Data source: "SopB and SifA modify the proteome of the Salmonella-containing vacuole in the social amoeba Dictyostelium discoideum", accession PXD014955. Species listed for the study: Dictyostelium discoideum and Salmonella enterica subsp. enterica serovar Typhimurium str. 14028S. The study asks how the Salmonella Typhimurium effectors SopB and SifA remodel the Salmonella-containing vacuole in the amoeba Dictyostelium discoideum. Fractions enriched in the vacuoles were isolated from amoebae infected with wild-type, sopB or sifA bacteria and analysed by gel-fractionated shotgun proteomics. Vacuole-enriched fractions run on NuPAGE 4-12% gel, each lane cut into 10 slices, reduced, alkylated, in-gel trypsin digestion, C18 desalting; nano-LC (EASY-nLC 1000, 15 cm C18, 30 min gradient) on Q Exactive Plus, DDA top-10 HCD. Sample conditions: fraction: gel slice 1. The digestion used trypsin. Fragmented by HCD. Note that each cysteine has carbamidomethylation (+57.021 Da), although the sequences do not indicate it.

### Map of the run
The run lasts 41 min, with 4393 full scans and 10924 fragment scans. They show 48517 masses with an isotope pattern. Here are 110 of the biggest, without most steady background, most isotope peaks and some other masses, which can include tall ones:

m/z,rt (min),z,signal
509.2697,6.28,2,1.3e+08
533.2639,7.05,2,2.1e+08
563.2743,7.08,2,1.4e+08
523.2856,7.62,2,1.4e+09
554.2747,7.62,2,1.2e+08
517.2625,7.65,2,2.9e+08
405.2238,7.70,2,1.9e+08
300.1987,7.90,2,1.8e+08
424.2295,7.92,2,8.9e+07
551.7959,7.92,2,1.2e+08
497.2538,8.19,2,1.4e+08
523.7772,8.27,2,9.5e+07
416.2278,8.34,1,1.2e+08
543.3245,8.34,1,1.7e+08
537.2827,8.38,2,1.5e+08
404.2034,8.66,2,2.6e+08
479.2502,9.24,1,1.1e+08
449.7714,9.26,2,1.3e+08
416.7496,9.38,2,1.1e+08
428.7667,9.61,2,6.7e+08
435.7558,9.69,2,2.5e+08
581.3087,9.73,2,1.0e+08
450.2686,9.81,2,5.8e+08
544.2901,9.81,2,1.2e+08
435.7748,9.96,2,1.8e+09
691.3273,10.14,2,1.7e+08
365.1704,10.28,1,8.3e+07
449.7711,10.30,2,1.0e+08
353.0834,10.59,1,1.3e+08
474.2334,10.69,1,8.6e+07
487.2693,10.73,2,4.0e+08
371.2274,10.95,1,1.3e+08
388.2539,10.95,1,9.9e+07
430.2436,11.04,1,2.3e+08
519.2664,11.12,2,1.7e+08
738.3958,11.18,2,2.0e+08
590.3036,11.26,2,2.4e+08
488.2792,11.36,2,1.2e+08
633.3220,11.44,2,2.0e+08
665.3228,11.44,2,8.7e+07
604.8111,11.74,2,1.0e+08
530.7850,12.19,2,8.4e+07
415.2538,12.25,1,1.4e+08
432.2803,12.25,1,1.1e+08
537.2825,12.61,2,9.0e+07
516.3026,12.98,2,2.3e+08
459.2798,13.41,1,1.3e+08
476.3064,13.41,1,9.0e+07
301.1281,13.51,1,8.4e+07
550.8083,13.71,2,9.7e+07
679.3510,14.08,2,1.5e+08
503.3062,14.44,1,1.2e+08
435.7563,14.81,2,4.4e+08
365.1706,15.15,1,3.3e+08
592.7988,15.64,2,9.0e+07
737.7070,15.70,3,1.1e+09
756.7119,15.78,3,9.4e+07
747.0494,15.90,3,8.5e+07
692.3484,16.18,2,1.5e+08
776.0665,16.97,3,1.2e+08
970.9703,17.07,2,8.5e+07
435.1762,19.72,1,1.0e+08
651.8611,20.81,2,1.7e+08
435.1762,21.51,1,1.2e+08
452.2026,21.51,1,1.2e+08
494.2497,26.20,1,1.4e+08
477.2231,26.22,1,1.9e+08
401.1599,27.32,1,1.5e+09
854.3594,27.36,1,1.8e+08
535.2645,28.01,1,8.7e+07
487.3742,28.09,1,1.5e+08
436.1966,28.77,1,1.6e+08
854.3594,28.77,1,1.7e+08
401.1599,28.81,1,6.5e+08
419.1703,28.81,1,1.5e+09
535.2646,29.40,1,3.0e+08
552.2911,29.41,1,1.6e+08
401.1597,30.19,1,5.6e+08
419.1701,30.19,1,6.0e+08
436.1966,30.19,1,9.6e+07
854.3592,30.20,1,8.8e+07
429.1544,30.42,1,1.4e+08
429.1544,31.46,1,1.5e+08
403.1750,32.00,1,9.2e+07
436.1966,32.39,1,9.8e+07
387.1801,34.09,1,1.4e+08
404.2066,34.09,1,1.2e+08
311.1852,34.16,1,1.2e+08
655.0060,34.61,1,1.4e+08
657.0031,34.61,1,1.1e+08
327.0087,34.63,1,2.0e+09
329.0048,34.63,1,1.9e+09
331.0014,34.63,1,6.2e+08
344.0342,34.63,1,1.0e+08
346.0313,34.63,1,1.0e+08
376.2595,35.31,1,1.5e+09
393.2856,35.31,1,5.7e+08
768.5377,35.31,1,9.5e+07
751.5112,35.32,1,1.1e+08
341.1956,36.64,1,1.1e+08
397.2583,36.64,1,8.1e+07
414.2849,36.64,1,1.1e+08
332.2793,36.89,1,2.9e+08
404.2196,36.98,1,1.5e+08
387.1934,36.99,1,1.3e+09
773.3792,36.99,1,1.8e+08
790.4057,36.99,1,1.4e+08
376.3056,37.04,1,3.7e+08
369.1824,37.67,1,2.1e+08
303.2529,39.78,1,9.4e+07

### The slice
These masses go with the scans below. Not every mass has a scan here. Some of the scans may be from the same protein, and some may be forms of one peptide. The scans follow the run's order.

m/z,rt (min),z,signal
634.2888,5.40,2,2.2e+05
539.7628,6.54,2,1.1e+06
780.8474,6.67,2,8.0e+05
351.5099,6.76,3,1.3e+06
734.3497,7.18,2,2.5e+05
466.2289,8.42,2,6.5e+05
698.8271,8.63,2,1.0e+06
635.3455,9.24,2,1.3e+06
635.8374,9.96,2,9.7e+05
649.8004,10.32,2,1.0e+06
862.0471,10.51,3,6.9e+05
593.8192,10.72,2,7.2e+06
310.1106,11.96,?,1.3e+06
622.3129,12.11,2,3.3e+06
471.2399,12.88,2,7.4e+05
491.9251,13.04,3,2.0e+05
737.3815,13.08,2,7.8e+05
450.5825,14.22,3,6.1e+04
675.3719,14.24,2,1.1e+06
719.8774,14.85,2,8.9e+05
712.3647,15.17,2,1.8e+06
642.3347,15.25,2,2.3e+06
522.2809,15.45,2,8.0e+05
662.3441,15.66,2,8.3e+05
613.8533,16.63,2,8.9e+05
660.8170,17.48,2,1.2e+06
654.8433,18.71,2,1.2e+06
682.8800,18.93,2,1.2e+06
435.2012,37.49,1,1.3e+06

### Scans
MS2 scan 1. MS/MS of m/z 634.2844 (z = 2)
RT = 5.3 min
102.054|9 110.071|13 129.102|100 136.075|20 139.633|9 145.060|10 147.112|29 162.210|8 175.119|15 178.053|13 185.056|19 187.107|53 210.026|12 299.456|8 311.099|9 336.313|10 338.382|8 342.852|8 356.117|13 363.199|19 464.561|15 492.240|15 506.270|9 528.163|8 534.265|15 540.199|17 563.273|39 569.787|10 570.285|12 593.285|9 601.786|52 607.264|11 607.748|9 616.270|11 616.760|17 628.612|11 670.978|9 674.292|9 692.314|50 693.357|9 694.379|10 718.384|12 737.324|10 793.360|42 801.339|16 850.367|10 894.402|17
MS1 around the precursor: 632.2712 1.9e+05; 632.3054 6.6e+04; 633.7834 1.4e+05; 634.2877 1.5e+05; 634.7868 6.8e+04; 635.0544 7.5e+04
Candidate: SNGNTTEAESTR via the M+1 peak - very high
Peak identities: {"y1": 175.119, "y3": 363.199, "y4": 492.240, "y5": 563.273, "y6": 692.314, "y7": 793.360, "y8": 894.402, "y6-H2O": 674.292, "b2-NH3": 185.056, "b4-NH3": 356.117, "immonium E": 102.054}

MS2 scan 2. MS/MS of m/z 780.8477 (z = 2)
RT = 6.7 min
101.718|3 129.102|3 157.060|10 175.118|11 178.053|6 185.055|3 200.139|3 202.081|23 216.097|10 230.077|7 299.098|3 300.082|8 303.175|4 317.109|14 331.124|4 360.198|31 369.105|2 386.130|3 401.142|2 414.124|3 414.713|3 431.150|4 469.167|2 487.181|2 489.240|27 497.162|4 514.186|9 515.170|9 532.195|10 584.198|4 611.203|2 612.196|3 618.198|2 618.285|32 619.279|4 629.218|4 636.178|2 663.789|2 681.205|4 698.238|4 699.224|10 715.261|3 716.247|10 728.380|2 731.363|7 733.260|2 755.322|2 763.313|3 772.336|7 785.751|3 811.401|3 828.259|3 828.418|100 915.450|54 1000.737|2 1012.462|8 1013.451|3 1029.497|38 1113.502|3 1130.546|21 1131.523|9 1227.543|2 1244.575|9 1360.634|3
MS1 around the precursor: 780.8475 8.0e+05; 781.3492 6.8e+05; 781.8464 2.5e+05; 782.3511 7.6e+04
Candidate: SNDNTNSPIEEGGAR - very high
Peak identities: {"y1": 175.118, "y3": 303.175, "y4": 360.198, "y5": 489.240, "y6": 618.285, "y7": 731.363, "y8": 828.418, "y8++": 414.713, "y9": 915.450, "y10": 1029.497, "y11": 1130.546, "y12": 1244.575, "b2": 202.081, "b3": 317.109, "b4": 431.150, "b5": 532.195, "y10-NH3": 1012.462, "b2-NH3": 185.055, "b3-H2O": 299.098, "b3-NH3": 300.082, "b4-NH3": 414.124, "b5-H2O": 514.186, "b5-NH3": 515.170, "b6-NH3": 629.218, "b7-H2O": 715.261, "b7-NH3": 716.247, "prec-NH3++": 772.336, "internal NT": 216.097, "internal ND": 230.077, "internal DNT": 331.124}

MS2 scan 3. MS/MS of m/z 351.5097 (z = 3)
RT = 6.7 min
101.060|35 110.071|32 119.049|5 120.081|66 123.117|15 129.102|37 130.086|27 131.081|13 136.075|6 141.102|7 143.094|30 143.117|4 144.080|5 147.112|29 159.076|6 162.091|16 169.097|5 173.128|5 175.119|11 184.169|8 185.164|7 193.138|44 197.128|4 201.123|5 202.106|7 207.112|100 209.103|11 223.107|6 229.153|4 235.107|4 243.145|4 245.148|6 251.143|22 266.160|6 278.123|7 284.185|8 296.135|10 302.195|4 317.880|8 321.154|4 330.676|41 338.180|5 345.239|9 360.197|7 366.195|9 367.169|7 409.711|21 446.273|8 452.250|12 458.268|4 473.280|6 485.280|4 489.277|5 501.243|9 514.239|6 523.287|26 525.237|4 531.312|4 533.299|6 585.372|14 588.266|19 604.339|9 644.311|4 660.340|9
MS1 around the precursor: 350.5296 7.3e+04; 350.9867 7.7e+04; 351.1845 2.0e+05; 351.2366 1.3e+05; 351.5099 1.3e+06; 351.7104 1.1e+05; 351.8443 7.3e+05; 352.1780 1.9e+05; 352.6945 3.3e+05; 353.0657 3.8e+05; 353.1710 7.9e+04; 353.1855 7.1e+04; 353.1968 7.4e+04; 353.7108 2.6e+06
Candidate: SFSAHATGFK - very high
Peak identities: {"y1": 147.112, "y4": 452.250, "y5": 523.287, "y6": 660.340, "y6++": 330.676, "y7++": 366.195, "y8++": 409.711, "b2": 235.107, "y1-H2O": 129.102, "y1-NH3": 130.086, "a2": 207.112, "internal SA-CO": 131.081, "internal SA": 159.076, "internal AH": 209.103, "internal SAH-H2O": 278.123, "internal SAH": 296.135, "internal SAHA": 367.169, "immonium H": 110.071, "immonium F": 120.081}

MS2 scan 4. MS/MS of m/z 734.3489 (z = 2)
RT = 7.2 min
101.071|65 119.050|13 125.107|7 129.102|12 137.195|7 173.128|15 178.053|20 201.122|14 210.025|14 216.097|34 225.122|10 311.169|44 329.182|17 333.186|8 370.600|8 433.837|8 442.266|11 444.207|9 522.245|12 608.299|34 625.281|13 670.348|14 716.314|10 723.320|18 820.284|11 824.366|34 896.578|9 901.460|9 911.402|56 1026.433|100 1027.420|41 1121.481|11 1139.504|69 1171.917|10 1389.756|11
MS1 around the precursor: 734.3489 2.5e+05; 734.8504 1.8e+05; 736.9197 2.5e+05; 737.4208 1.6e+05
Candidate: ISQLDSTDSTSTGR - very high
Peak identities: {"y3": 333.186, "y6": 608.299, "y7": 723.320, "y8": 824.366, "y9": 911.402, "y10": 1026.433, "y11": 1139.504, "b2": 201.122, "b3": 329.182, "b4": 442.266, "y11-H2O": 1121.481, "y12-H2O++": 625.281, "b3-H2O": 311.169, "a2": 173.128, "internal SQ": 216.097, "internal SQLD": 444.207, "immonium Q": 101.071}

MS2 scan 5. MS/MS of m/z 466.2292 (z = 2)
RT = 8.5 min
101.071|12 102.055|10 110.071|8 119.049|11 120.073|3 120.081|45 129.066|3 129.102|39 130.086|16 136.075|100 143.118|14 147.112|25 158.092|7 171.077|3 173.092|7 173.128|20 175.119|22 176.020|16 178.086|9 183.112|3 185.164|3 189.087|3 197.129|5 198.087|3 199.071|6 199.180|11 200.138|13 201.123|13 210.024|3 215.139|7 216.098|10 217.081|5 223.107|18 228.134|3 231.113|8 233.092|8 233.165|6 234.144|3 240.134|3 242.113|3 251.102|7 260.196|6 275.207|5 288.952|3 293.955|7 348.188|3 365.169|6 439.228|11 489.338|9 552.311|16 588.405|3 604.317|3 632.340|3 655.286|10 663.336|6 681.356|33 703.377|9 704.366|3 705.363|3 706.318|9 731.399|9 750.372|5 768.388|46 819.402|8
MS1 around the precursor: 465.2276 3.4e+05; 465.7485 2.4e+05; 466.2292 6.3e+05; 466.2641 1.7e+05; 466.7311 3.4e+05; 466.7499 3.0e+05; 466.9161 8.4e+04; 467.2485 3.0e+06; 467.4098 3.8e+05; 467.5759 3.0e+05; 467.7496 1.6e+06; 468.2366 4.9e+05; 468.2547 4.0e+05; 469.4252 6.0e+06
Candidate: YSELTYR - very high
Peak identities: {"y1": 175.119, "y3": 439.228, "y4": 552.311, "y5": 681.356, "y6": 768.388, "b2": 251.102, "y1-NH3": 158.092, "y6-H2O": 750.372, "b2-H2O": 233.092, "a2": 223.107, "immonium E": 102.055, "immonium Y": 136.075}

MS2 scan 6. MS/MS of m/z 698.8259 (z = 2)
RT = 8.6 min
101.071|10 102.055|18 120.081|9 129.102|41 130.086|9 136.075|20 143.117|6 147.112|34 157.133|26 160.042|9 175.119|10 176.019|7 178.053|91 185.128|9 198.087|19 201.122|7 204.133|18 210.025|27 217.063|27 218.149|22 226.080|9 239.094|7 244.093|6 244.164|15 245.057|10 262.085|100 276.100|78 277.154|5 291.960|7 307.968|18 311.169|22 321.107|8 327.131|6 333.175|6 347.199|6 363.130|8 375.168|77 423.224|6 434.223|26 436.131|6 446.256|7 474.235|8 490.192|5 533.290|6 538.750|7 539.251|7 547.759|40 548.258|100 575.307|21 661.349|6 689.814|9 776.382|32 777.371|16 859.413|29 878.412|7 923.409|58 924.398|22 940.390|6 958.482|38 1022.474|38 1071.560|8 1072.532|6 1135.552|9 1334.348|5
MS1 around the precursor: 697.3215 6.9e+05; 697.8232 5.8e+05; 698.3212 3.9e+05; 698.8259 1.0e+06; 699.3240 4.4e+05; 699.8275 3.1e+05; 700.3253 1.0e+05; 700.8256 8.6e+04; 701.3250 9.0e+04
Candidate: M[Oxidation]NLVM[Oxidation]DQVSEAK - very high
Peak identities: {"y1": 147.112, "y2": 218.149, "y4": 434.223, "y5": 533.290, "y6": 661.349, "y7": 776.382, "y8": 923.409, "y9": 1022.474, "y10": 1135.552, "b2": 262.085, "b3": 375.168, "b4": 474.235, "y1-H2O": 129.102, "y1-NH3": 130.086, "y2-NH3": 201.122, "y8-CH4SO": 859.413, "y9-CH4SO": 958.482, "y10-CH4SO": 1071.560, "b2-CH4SO": 198.087, "b2-NH3": 245.057, "b3-CH4SO": 311.169, "prec-H2O++": 689.814, "internal VM[Oxidation]DQ": 490.192, "immonium Q": 101.071, "immonium E": 102.055}

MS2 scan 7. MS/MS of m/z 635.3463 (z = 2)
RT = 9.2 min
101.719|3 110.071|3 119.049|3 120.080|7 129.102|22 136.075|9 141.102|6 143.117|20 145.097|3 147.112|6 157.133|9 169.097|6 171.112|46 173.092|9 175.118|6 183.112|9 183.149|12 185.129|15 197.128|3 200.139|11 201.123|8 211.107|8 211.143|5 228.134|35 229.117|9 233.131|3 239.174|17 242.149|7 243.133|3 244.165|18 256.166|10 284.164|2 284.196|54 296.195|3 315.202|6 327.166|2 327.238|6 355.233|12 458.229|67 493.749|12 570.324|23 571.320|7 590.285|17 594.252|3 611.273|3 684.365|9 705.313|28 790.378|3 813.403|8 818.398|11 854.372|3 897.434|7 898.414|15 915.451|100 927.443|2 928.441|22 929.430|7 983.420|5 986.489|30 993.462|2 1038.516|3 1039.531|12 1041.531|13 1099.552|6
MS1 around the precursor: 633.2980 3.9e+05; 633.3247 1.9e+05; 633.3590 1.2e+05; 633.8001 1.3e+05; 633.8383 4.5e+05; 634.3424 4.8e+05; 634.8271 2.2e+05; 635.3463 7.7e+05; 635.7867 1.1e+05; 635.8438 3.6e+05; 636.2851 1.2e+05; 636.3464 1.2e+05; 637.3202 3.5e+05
Candidate: VAIAPIDNGNTGK - very high
Peak identities: {"y1": 147.112, "y6": 590.285, "y7": 705.313, "y8": 818.398, "y9": 915.451, "y9++": 458.229, "y10": 986.489, "y10++": 493.749, "b2": 171.112, "b3": 284.196, "b4": 355.233, "y1-H2O": 129.102, "y9-H2O": 897.434, "a2": 143.117, "a4": 327.238, "internal AP-CO": 141.102, "internal AI-CO": 157.133, "internal AP": 169.097, "internal PI-CO": 183.149, "internal AI": 185.129, "internal ID-CO": 201.123, "internal PI": 211.143, "internal ID": 229.117, "internal AIA": 256.166, "internal PIDNGN": 611.273}

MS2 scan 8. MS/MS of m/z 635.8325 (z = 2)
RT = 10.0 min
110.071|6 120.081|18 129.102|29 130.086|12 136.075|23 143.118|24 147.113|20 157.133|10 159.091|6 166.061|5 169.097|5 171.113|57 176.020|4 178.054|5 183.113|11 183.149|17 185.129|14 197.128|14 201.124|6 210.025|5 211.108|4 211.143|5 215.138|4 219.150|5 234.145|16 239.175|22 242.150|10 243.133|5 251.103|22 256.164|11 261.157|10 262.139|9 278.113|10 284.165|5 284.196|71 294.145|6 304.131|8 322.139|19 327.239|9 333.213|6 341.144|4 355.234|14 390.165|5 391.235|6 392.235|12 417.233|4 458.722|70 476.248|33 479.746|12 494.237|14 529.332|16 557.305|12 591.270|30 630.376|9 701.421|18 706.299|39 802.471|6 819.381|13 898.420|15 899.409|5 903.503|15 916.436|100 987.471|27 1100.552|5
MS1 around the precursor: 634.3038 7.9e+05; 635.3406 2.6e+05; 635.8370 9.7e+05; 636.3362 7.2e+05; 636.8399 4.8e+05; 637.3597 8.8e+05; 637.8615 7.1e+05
Against scan 7, this peptide measures about 0.97 Da heavier. Shared peaks include scan 7's b2, b3, b4 and y1. Moved by the same mass, divided by the ion's charge: that scan's y6 to 591.270, y7 to 706.299, y8 to 819.381, y9 to 916.436, y9++ to 458.722.
Candidate: VAIAPIDN[Deamidated]GNTGK - very high
Peak identities: {"y1": 147.113, "y5": 476.248, "y6": 591.270, "y7": 706.299, "y8": 819.381, "y9": 916.436, "y9++": 458.722, "y10": 987.471, "y10++": 494.237, "y11": 1100.552, "b2": 171.113, "b3": 284.196, "b4": 355.234, "y1-H2O": 129.102, "y1-NH3": 130.086, "y9-H2O": 898.420, "y9-NH3": 899.409, "a2": 143.118, "a4": 327.239, "internal AI-CO": 157.133, "internal AP": 169.097, "internal PI-CO": 183.149, "internal AI": 185.129, "internal PI": 211.143, "internal AIA": 256.164}

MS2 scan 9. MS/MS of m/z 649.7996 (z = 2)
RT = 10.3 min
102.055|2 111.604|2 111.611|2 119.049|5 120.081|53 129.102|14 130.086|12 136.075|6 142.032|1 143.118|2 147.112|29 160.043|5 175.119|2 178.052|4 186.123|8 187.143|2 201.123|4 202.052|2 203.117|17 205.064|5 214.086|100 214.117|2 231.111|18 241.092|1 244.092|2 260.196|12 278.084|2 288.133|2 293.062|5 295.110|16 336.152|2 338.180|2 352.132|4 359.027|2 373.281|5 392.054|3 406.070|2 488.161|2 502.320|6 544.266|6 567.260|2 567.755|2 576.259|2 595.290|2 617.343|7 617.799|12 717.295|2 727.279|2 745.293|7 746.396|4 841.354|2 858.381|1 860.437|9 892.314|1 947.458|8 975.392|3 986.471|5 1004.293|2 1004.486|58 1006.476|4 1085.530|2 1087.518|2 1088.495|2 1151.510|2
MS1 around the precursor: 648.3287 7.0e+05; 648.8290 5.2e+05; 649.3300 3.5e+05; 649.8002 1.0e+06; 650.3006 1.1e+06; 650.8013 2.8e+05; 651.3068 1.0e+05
Candidate: FM[Oxidation]GSNEDELIK - very high
Peak identities: {"y1": 147.112, "y2": 260.196, "y3": 373.281, "y4": 502.320, "y5": 617.343, "y6": 746.396, "y7": 860.437, "y8": 947.458, "y9": 1004.486, "y10": 1151.510, "y10++": 576.259, "b2": 295.110, "b3": 352.132, "y1-H2O": 129.102, "y1-NH3": 130.086, "y9-H2O": 986.471, "y10-CH4SO": 1087.518, "y10-CH4SO++": 544.266, "y10-H2O++": 567.260, "y10-NH3++": 567.755, "b2-CH4SO": 231.111, "b3-CH4SO": 288.133, "prec-CH4SO++": 617.799, "internal M[Oxidation]G": 205.064, "internal NE": 244.092, "internal NEDE": 488.161, "immonium E": 102.055, "immonium F": 120.081}

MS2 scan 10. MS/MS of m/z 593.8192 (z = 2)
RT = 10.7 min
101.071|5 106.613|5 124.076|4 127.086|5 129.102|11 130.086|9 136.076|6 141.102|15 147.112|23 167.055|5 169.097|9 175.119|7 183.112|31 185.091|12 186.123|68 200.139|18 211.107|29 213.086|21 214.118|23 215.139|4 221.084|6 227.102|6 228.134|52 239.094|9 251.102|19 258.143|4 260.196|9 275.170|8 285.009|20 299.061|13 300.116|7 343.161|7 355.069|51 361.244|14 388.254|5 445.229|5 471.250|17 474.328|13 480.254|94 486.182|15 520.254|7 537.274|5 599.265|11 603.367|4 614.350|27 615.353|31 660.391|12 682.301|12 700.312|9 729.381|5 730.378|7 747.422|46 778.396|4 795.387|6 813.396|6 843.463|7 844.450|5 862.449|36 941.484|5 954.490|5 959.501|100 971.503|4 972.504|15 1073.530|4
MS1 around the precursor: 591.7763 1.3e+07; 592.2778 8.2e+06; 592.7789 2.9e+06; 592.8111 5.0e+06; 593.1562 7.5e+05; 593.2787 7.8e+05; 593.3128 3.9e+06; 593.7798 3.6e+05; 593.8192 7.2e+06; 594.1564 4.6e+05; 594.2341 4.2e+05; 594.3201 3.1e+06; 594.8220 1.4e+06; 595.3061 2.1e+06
Candidate: INPDSGEITLK - very high
Peak identities: {"y1": 147.112, "y2": 260.196, "y3": 361.244, "y4": 474.328, "y5": 603.367, "y6": 660.391, "y7": 747.422, "y8": 862.449, "y9": 959.501, "y9++": 480.254, "y10++": 537.274, "b2": 228.134, "y1-H2O": 129.102, "y1-NH3": 130.086, "y9-H2O": 941.484, "y9-H2O++": 471.250, "b2-NH3": 211.107, "a2": 200.139, "internal PD-CO": 185.091, "internal PD": 213.086, "internal IT": 215.139, "internal PDS": 300.116, "internal PDSGE": 486.182, "internal PDSGEI": 599.265}

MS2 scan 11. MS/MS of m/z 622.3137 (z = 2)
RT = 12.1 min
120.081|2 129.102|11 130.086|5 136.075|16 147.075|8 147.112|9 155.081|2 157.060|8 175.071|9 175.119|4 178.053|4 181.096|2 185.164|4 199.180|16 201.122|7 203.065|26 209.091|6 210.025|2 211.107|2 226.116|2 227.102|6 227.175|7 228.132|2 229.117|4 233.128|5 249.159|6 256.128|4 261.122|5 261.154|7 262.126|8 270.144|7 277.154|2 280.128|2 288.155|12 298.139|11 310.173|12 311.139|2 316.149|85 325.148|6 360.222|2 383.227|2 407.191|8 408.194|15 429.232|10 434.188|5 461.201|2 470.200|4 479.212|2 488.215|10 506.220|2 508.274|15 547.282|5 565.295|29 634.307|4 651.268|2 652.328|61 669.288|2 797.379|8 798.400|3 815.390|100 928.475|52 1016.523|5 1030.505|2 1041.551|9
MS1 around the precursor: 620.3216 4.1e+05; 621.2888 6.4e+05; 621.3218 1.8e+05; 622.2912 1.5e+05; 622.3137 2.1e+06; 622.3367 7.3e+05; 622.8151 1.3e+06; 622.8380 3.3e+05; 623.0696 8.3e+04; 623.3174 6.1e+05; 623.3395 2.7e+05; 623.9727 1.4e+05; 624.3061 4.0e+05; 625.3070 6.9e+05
Candidate: SDILYSGPTYK - very high
Peak identities: {"y1": 147.112, "y2": 310.173, "y4": 508.274, "y5": 565.295, "y6": 652.328, "y7": 815.390, "y8": 928.475, "y9": 1041.551, "b2": 203.065, "b3": 316.149, "b4": 429.232, "y1-H2O": 129.102, "y1-NH3": 130.086, "y5-H2O": 547.282, "y7-H2O": 797.379, "b3-H2O": 298.139, "a2": 175.071, "a3": 288.155, "internal GP": 155.081, "internal IL-CO": 199.180, "internal DI-CO": 201.122, "internal IL": 227.175, "internal DI": 229.117, "internal LY-CO": 249.159, "internal GPT": 256.128, "internal LY": 277.154, "immonium Y": 136.075}

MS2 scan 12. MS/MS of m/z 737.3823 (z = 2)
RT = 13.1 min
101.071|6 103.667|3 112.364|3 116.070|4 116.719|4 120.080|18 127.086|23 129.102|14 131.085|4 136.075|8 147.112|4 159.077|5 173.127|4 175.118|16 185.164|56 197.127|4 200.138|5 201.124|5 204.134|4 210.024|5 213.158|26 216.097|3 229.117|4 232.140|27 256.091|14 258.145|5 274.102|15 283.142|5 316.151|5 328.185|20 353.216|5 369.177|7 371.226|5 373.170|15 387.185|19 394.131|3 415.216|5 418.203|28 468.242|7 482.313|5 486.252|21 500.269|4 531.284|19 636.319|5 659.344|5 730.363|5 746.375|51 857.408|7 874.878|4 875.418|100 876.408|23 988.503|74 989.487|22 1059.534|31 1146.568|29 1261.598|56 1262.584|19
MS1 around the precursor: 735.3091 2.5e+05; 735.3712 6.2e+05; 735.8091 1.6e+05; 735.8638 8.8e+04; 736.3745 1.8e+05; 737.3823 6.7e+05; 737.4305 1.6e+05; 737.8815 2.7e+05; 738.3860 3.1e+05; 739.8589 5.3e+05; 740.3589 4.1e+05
Candidate: VLDSAIESQIGEGR - very high
Peak identities: {"y1": 175.118, "y2": 232.140, "y4": 418.203, "y5": 531.284, "y6": 659.344, "y7": 746.375, "y8": 875.418, "y9": 988.503, "y10": 1059.534, "y11": 1146.568, "y12": 1261.598, "b2": 213.158, "b3": 328.185, "b4": 415.216, "b5": 486.252, "y8-H2O": 857.408, "b5-H2O": 468.242, "a2": 185.164, "internal SA": 159.077, "internal LD-CO": 201.124, "internal SQ": 216.097, "internal LD": 229.117, "internal DSA-H2O": 256.091, "internal DSA": 274.102, "internal LDS": 316.151, "internal LDSA": 387.185, "immonium Q": 101.071}

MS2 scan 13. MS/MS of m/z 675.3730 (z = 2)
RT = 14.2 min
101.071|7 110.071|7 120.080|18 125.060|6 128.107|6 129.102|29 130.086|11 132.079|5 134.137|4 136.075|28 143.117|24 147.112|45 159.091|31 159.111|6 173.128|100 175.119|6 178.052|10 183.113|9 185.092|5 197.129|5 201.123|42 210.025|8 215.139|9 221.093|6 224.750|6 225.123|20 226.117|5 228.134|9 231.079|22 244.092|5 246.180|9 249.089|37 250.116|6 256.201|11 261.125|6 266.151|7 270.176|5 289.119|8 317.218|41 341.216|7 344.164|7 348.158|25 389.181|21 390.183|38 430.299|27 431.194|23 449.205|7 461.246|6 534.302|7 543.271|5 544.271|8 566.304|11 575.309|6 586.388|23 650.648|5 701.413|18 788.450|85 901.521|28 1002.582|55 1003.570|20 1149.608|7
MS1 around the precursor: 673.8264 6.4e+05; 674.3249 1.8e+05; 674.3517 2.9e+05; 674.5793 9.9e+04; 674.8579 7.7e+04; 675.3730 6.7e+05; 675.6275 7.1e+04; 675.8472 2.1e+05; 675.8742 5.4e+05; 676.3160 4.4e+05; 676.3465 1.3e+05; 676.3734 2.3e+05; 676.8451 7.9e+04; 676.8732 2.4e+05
Candidate: SIM[Oxidation]TLSDGVIAVK - very high
Peak identities: {"y1": 147.112, "y2": 246.180, "y3": 317.218, "y4": 430.299, "y6": 586.388, "y7": 701.413, "y8": 788.450, "y9": 901.521, "y10": 1002.582, "y11": 1149.608, "y11++": 575.309, "b2": 201.123, "b3": 348.158, "b4": 449.205, "y1-H2O": 129.102, "y1-NH3": 130.086, "y11-H2O++": 566.304, "b2-H2O": 183.113, "b4-H2O": 431.194, "b5-H2O": 544.271, "a2": 173.128, "internal TL-H2O": 197.129, "internal TL": 215.139, "internal M[Oxidation]T-CO": 221.093, "internal M[Oxidation]T-H2O": 231.079, "internal M[Oxidation]T": 249.089, "internal IM[Oxidation]": 261.125, "internal GVIA": 341.216}

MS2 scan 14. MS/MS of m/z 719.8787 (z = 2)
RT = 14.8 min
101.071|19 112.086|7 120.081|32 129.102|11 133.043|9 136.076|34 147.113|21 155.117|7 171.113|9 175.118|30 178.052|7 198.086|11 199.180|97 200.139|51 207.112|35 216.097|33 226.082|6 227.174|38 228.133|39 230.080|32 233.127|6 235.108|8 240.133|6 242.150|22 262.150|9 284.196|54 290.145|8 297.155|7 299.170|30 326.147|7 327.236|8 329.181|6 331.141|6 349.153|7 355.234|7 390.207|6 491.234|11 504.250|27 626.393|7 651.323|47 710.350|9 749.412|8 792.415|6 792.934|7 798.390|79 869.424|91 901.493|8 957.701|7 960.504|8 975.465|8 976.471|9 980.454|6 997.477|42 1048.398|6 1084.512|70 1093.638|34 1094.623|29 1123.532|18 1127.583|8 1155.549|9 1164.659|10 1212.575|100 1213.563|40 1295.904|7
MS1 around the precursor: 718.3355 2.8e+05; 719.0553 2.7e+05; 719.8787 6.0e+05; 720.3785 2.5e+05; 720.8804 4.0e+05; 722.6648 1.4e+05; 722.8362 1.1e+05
Candidate: LLGASQAFFNQSR - very high
Peak identities: {"y1": 175.118, "y2": 262.150, "y3": 390.207, "y4": 504.250, "y5": 651.323, "y6": 798.390, "y7": 869.424, "y8": 997.477, "y9": 1084.512, "y10": 1155.549, "y11": 1212.575, "b2": 227.174, "b3": 284.196, "b4": 355.234, "y8-NH3": 980.454, "a2": 199.180, "a4": 327.236, "internal LG": 171.113, "internal SQ-H2O": 198.086, "internal SQ": 216.097, "internal LGA": 242.150, "internal LGAS": 329.181, "immonium Q": 101.071, "immonium R-NH3": 112.086, "immonium F": 120.081}

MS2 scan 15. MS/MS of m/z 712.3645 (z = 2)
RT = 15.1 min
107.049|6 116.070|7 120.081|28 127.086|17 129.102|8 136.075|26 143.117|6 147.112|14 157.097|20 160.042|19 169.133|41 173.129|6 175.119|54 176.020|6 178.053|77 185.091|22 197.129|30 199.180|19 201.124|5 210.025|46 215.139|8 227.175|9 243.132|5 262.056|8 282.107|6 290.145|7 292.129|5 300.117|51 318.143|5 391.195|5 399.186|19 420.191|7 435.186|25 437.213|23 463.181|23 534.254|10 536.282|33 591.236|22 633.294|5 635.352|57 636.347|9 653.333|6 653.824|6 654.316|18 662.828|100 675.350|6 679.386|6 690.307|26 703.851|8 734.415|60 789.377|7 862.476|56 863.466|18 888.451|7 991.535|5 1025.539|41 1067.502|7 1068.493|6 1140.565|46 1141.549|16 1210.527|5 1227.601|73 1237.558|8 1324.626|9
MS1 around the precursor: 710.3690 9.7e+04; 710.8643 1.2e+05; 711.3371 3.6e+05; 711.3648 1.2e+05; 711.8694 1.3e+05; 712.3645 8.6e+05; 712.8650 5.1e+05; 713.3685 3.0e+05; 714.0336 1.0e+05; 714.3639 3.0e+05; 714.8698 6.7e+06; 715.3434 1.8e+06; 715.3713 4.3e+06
Candidate: VPSDYQVVVFDR - very high
Peak identities: {"y1": 175.119, "y2": 290.145, "y3": 437.213, "y4": 536.282, "y5": 635.352, "y6": 734.415, "y7": 862.476, "y8": 1025.539, "y9": 1140.565, "y10": 1227.601, "y11++": 662.828, "b2": 197.129, "b4": 399.186, "b6": 690.307, "b7": 789.377, "b8": 888.451, "y3-NH3": 420.191, "y11-H2O++": 653.824, "y11-NH3++": 654.316, "a2": 169.133, "prec-NH3++": 703.851, "internal PS-CO": 157.097, "internal PS": 185.091, "internal PSD-H2O": 282.107, "internal YQ": 292.129, "internal PSD": 300.117, "internal YQV": 391.195, "internal PSDY": 463.181, "internal PSDYQ": 591.236, "immonium F": 120.081, "immonium Y": 136.075}

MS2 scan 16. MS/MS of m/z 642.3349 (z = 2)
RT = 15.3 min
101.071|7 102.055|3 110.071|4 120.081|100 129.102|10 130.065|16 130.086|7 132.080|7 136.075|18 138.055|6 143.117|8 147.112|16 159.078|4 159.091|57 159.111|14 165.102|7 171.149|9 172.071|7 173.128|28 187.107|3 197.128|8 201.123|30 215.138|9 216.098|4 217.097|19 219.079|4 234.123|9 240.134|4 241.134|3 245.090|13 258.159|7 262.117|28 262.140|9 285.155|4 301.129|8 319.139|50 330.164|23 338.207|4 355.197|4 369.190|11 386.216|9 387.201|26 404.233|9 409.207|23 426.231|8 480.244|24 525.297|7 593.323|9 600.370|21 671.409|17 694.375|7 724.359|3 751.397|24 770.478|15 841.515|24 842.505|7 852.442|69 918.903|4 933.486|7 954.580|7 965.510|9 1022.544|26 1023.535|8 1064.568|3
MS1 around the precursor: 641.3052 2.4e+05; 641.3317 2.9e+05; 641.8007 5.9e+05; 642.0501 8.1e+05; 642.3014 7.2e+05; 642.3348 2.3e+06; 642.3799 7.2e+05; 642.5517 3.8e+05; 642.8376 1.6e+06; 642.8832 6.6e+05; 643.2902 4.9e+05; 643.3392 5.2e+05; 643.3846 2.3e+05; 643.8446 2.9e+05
Candidate: FNGITGTIAFDK - very high
Peak identities: {"y1": 147.112, "y2": 262.140, "y3": 409.207, "y4": 480.244, "y5": 593.323, "y6": 694.375, "y7": 751.397, "y8": 852.442, "b2": 262.117, "b3": 319.139, "y1-H2O": 129.102, "y1-NH3": 130.086, "b2-NH3": 245.090, "b3-H2O": 301.129, "a2": 234.123, "internal NG": 172.071, "internal IT-H2O": 197.128, "internal IT": 215.138, "internal NGI": 285.155, "immonium F": 120.081}

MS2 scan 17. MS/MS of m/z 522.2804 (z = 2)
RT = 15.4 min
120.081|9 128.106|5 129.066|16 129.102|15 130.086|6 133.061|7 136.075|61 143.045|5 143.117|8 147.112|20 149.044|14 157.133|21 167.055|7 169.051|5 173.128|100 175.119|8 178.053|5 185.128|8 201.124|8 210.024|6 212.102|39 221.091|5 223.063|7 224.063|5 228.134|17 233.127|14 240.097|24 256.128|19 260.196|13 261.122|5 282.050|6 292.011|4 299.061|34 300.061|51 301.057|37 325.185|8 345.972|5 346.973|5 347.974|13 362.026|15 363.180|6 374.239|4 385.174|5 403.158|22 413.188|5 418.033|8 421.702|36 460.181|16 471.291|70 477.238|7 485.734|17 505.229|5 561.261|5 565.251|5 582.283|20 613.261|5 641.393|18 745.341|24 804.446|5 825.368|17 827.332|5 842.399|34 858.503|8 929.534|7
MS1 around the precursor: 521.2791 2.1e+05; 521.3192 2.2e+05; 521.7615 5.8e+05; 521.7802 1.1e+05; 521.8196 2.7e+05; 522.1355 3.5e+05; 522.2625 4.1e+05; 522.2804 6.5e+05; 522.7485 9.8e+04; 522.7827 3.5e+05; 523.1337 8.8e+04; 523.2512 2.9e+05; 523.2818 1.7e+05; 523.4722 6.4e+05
Candidate: [Gln->pyro-Glu]-QQYGLPNIK - very high
Peak identities: {"y1": 147.112, "y2": 260.196, "y3": 374.239, "y4": 471.291, "y6": 641.393, "b2": 240.097, "b3": 403.158, "b4": 460.181, "y1-H2O": 129.102, "y1-NH3": 130.086, "a2": 212.102, "internal LPN": 325.185, "immonium Y": 136.075}

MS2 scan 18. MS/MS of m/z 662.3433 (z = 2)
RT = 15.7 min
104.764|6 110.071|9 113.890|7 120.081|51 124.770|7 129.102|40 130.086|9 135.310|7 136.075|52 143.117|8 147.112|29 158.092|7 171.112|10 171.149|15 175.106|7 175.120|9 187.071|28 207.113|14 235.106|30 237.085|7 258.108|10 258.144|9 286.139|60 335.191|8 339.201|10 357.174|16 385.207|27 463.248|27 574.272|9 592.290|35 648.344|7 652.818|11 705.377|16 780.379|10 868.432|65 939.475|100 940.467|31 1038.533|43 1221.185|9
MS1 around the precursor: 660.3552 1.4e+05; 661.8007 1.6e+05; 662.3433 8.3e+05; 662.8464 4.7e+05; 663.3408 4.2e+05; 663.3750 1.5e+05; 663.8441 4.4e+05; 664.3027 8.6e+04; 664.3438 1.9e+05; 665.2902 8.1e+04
Candidate: ADVVAYLEQSTK - very high
Peak identities: {"y1": 147.112, "y3": 335.191, "y4": 463.248, "y5": 592.290, "y6": 705.377, "y7": 868.432, "y8": 939.475, "y9": 1038.533, "b2": 187.071, "b3": 286.139, "b4": 385.207, "y1-H2O": 129.102, "y1-NH3": 130.086, "y5-H2O": 574.272, "a3": 258.144, "internal VA-CO": 143.117, "internal VA": 171.112, "internal AY-CO": 207.113, "internal AY": 235.106, "internal EQ": 258.108, "immonium Y": 136.075}

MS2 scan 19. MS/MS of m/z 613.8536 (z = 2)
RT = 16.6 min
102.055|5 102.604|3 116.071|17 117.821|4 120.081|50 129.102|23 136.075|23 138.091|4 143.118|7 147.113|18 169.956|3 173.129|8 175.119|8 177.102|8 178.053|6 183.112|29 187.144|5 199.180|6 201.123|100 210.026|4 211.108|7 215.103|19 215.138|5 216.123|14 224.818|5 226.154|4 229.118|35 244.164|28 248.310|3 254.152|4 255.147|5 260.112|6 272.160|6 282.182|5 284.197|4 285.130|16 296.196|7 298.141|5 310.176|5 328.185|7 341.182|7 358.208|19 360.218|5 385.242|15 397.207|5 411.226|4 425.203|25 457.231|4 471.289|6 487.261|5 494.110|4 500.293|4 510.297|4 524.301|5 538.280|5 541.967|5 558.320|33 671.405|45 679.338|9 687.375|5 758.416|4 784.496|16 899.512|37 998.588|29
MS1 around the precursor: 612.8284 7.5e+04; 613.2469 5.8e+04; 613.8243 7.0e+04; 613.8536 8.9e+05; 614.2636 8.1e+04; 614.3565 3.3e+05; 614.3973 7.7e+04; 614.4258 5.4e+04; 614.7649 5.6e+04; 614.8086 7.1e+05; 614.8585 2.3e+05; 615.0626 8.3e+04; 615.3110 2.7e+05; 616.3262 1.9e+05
Candidate: EVVDILSLNPK - very high
Peak identities: {"y1": 147.113, "y2": 244.164, "y3": 358.208, "y4": 471.289, "y5": 558.320, "y6": 671.405, "y7": 784.496, "y8": 899.512, "y9": 998.588, "b2": 229.118, "b3": 328.185, "y1-H2O": 129.102, "y2-H2O": 226.154, "y3-NH3": 341.182, "b2-H2O": 211.108, "b3-H2O": 310.176, "b4-H2O": 425.203, "b5-H2O": 538.280, "a1": 102.055, "a2": 201.123, "internal VD": 215.103}

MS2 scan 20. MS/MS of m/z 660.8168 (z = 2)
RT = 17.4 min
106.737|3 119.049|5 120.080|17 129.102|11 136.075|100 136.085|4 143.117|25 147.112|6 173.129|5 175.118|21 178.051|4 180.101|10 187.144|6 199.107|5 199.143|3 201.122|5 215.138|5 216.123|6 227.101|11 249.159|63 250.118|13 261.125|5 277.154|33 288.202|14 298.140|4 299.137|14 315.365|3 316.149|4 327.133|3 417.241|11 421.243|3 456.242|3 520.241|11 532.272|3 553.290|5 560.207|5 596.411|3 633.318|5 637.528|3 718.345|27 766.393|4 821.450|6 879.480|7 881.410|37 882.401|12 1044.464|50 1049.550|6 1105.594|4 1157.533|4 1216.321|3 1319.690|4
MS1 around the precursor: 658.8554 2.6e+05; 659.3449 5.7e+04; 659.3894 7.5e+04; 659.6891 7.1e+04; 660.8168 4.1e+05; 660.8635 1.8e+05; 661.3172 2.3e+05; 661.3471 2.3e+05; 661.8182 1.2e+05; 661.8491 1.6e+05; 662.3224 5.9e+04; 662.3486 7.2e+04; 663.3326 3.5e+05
Candidate: YLYYWDEIR - very high
Peak identities: {"y1": 175.118, "y2": 288.202, "y3": 417.241, "y4": 532.272, "y5": 718.345, "y6": 881.410, "y7": 1044.464, "b2": 277.154, "a2": 249.159, "internal YY-CO": 299.137, "internal YY": 327.133, "immonium Y": 136.075}

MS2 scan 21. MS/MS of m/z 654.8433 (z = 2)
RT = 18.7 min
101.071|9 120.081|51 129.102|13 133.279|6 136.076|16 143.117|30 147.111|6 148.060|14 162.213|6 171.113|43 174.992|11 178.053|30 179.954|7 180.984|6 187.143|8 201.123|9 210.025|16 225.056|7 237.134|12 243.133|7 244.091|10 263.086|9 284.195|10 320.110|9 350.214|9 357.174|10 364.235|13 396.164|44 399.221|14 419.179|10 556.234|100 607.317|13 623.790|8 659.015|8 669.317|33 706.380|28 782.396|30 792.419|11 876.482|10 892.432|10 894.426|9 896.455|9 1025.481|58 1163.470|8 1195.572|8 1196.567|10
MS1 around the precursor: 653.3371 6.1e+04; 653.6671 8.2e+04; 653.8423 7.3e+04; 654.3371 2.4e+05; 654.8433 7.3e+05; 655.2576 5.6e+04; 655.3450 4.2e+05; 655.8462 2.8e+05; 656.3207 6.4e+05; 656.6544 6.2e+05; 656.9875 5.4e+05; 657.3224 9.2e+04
Candidate: LGIDQLIHVGDE - very high
Peak identities: {"y1": 148.060, "y2": 263.086, "y3": 320.110, "y4": 419.179, "y5": 556.234, "y6": 669.317, "y7": 782.396, "y9": 1025.481, "y11": 1195.572, "b2": 171.113, "b3": 284.195, "b4": 399.221, "a2": 143.117, "internal HV": 237.134, "internal DQ": 244.091, "internal IHV": 350.214, "internal IDQ": 357.174, "internal LIH": 364.235, "immonium Q": 101.071, "y11 M+1": 1196.567}

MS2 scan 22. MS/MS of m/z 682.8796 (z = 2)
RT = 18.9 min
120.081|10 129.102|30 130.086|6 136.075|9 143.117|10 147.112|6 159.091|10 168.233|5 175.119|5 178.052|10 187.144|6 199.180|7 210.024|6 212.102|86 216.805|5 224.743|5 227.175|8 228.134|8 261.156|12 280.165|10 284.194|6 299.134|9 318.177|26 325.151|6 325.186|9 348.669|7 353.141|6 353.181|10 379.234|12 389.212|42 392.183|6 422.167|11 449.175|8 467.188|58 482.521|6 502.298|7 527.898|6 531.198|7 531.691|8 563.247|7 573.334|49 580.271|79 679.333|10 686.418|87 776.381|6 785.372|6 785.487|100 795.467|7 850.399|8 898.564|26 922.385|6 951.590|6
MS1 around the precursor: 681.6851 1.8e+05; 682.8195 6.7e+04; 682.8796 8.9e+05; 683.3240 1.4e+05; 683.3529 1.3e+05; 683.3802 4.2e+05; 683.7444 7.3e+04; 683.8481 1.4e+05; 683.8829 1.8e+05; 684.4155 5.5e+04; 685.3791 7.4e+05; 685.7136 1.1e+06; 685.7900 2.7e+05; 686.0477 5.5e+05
Candidate: [Gln->pyro-Glu]-QGSPNIVIALAGNK - very high
Peak identities: {"y1": 147.112, "y2": 261.156, "y3": 318.177, "y4": 389.212, "y5": 502.298, "y6": 573.334, "y7": 686.418, "y8": 785.487, "y9": 898.564, "b4": 353.141, "b5": 467.188, "b6": 580.271, "b7": 679.333, "y1-H2O": 129.102, "y1-NH3": 130.086, "b5-H2O": 449.175, "b6-NH3": 563.247, "a4": 325.151, "internal PN": 212.102, "internal NI": 228.134, "internal VIA": 284.194, "internal SPN": 299.134, "internal PNI": 325.186}

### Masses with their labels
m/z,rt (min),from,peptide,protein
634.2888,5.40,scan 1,SNGNTTEAESTR via the M+1 peak,grlE
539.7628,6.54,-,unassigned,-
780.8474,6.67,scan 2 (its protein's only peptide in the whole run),SNDNTNSPIEEGGAR,Major facilitator superfamily (MFS) profile domain-containing protein (Q55CP7) (rests on one peptide)
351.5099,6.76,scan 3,SFSAHATGFK,grlE
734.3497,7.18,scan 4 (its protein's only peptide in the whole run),ISQLDSTDSTSTGR,washc5 (rests on one peptide)
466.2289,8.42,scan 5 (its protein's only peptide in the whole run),YSELTYR,eif2s2 (rests on one peptide)
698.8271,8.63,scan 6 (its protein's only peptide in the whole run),M[Oxidation]NLVM[Oxidation]DQVSEAK,vamp7A (rests on one peptide)
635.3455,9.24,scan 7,VAIAPIDNGNTGK,rab5A
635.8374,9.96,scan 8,VAIAPIDN[Deamidated]GNTGK,rab5A
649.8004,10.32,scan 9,FM[Oxidation]GSNEDELIK,Transmembrane protein (Q55FN4)
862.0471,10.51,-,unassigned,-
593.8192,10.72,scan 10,INPDSGEITLK,grlE
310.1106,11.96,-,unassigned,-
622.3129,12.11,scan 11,SDILYSGPTYK,grlE
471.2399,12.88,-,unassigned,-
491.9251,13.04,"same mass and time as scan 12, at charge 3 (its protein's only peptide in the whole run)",VLDSAIESQIGEGR,rps8 (rests on one peptide)
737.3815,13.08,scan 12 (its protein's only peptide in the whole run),VLDSAIESQIGEGR,rps8 (rests on one peptide)
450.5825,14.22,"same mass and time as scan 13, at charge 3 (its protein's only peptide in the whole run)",SIM[Oxidation]TLSDGVIAVK,empA (rests on one peptide)
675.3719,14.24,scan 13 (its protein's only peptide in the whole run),SIM[Oxidation]TLSDGVIAVK,empA (rests on one peptide)
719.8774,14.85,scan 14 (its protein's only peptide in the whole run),LLGASQAFFNQSR,Ergosterol biosynthetic protein 28 homolog (Q54G55) (rests on one peptide)
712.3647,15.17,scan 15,VPSDYQVVVFDR,grlE
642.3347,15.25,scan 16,FNGITGTIAFDK,grlE
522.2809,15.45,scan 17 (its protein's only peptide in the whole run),[Gln->pyro-Glu]-QQYGLPNIK,prafA (rests on one peptide)
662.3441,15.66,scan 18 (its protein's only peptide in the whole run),ADVVAYLEQSTK,cytC (rests on one peptide)
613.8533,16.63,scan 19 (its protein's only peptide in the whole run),EVVDILSLNPK,Transmembrane protein (Q54H47) (rests on one peptide)
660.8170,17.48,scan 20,YLYYWDEIR,Transmembrane protein (Q55FN4)
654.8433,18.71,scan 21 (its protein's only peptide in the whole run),LGIDQLIHVGDE,clcD (rests on one peptide)
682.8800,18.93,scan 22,[Gln->pyro-Glu]-QGSPNIVIALAGNK,rab5A
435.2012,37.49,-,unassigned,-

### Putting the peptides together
- Scans 1, 3, 10, 11, 15 and 16: 6 peptides of Metabotropic glutamate receptor-like protein E (grlE, Q54ET0). These scans cover residues 360-371, 400-433, 702-713 and 728-737 of its 816 residues.
- Scans 7, 8 and 22: 2 peptides of Ras-related protein Rab-5A (rab5A, Q86JP3). These scans cover residues 110-123 and 183-195 of its 201 residues.
- Scans 9 and 20: 2 peptides of Transmembrane protein (DDB_G0268026, Q55FN4). These scans cover residues 44-52 and 180-190 of its 222 residues.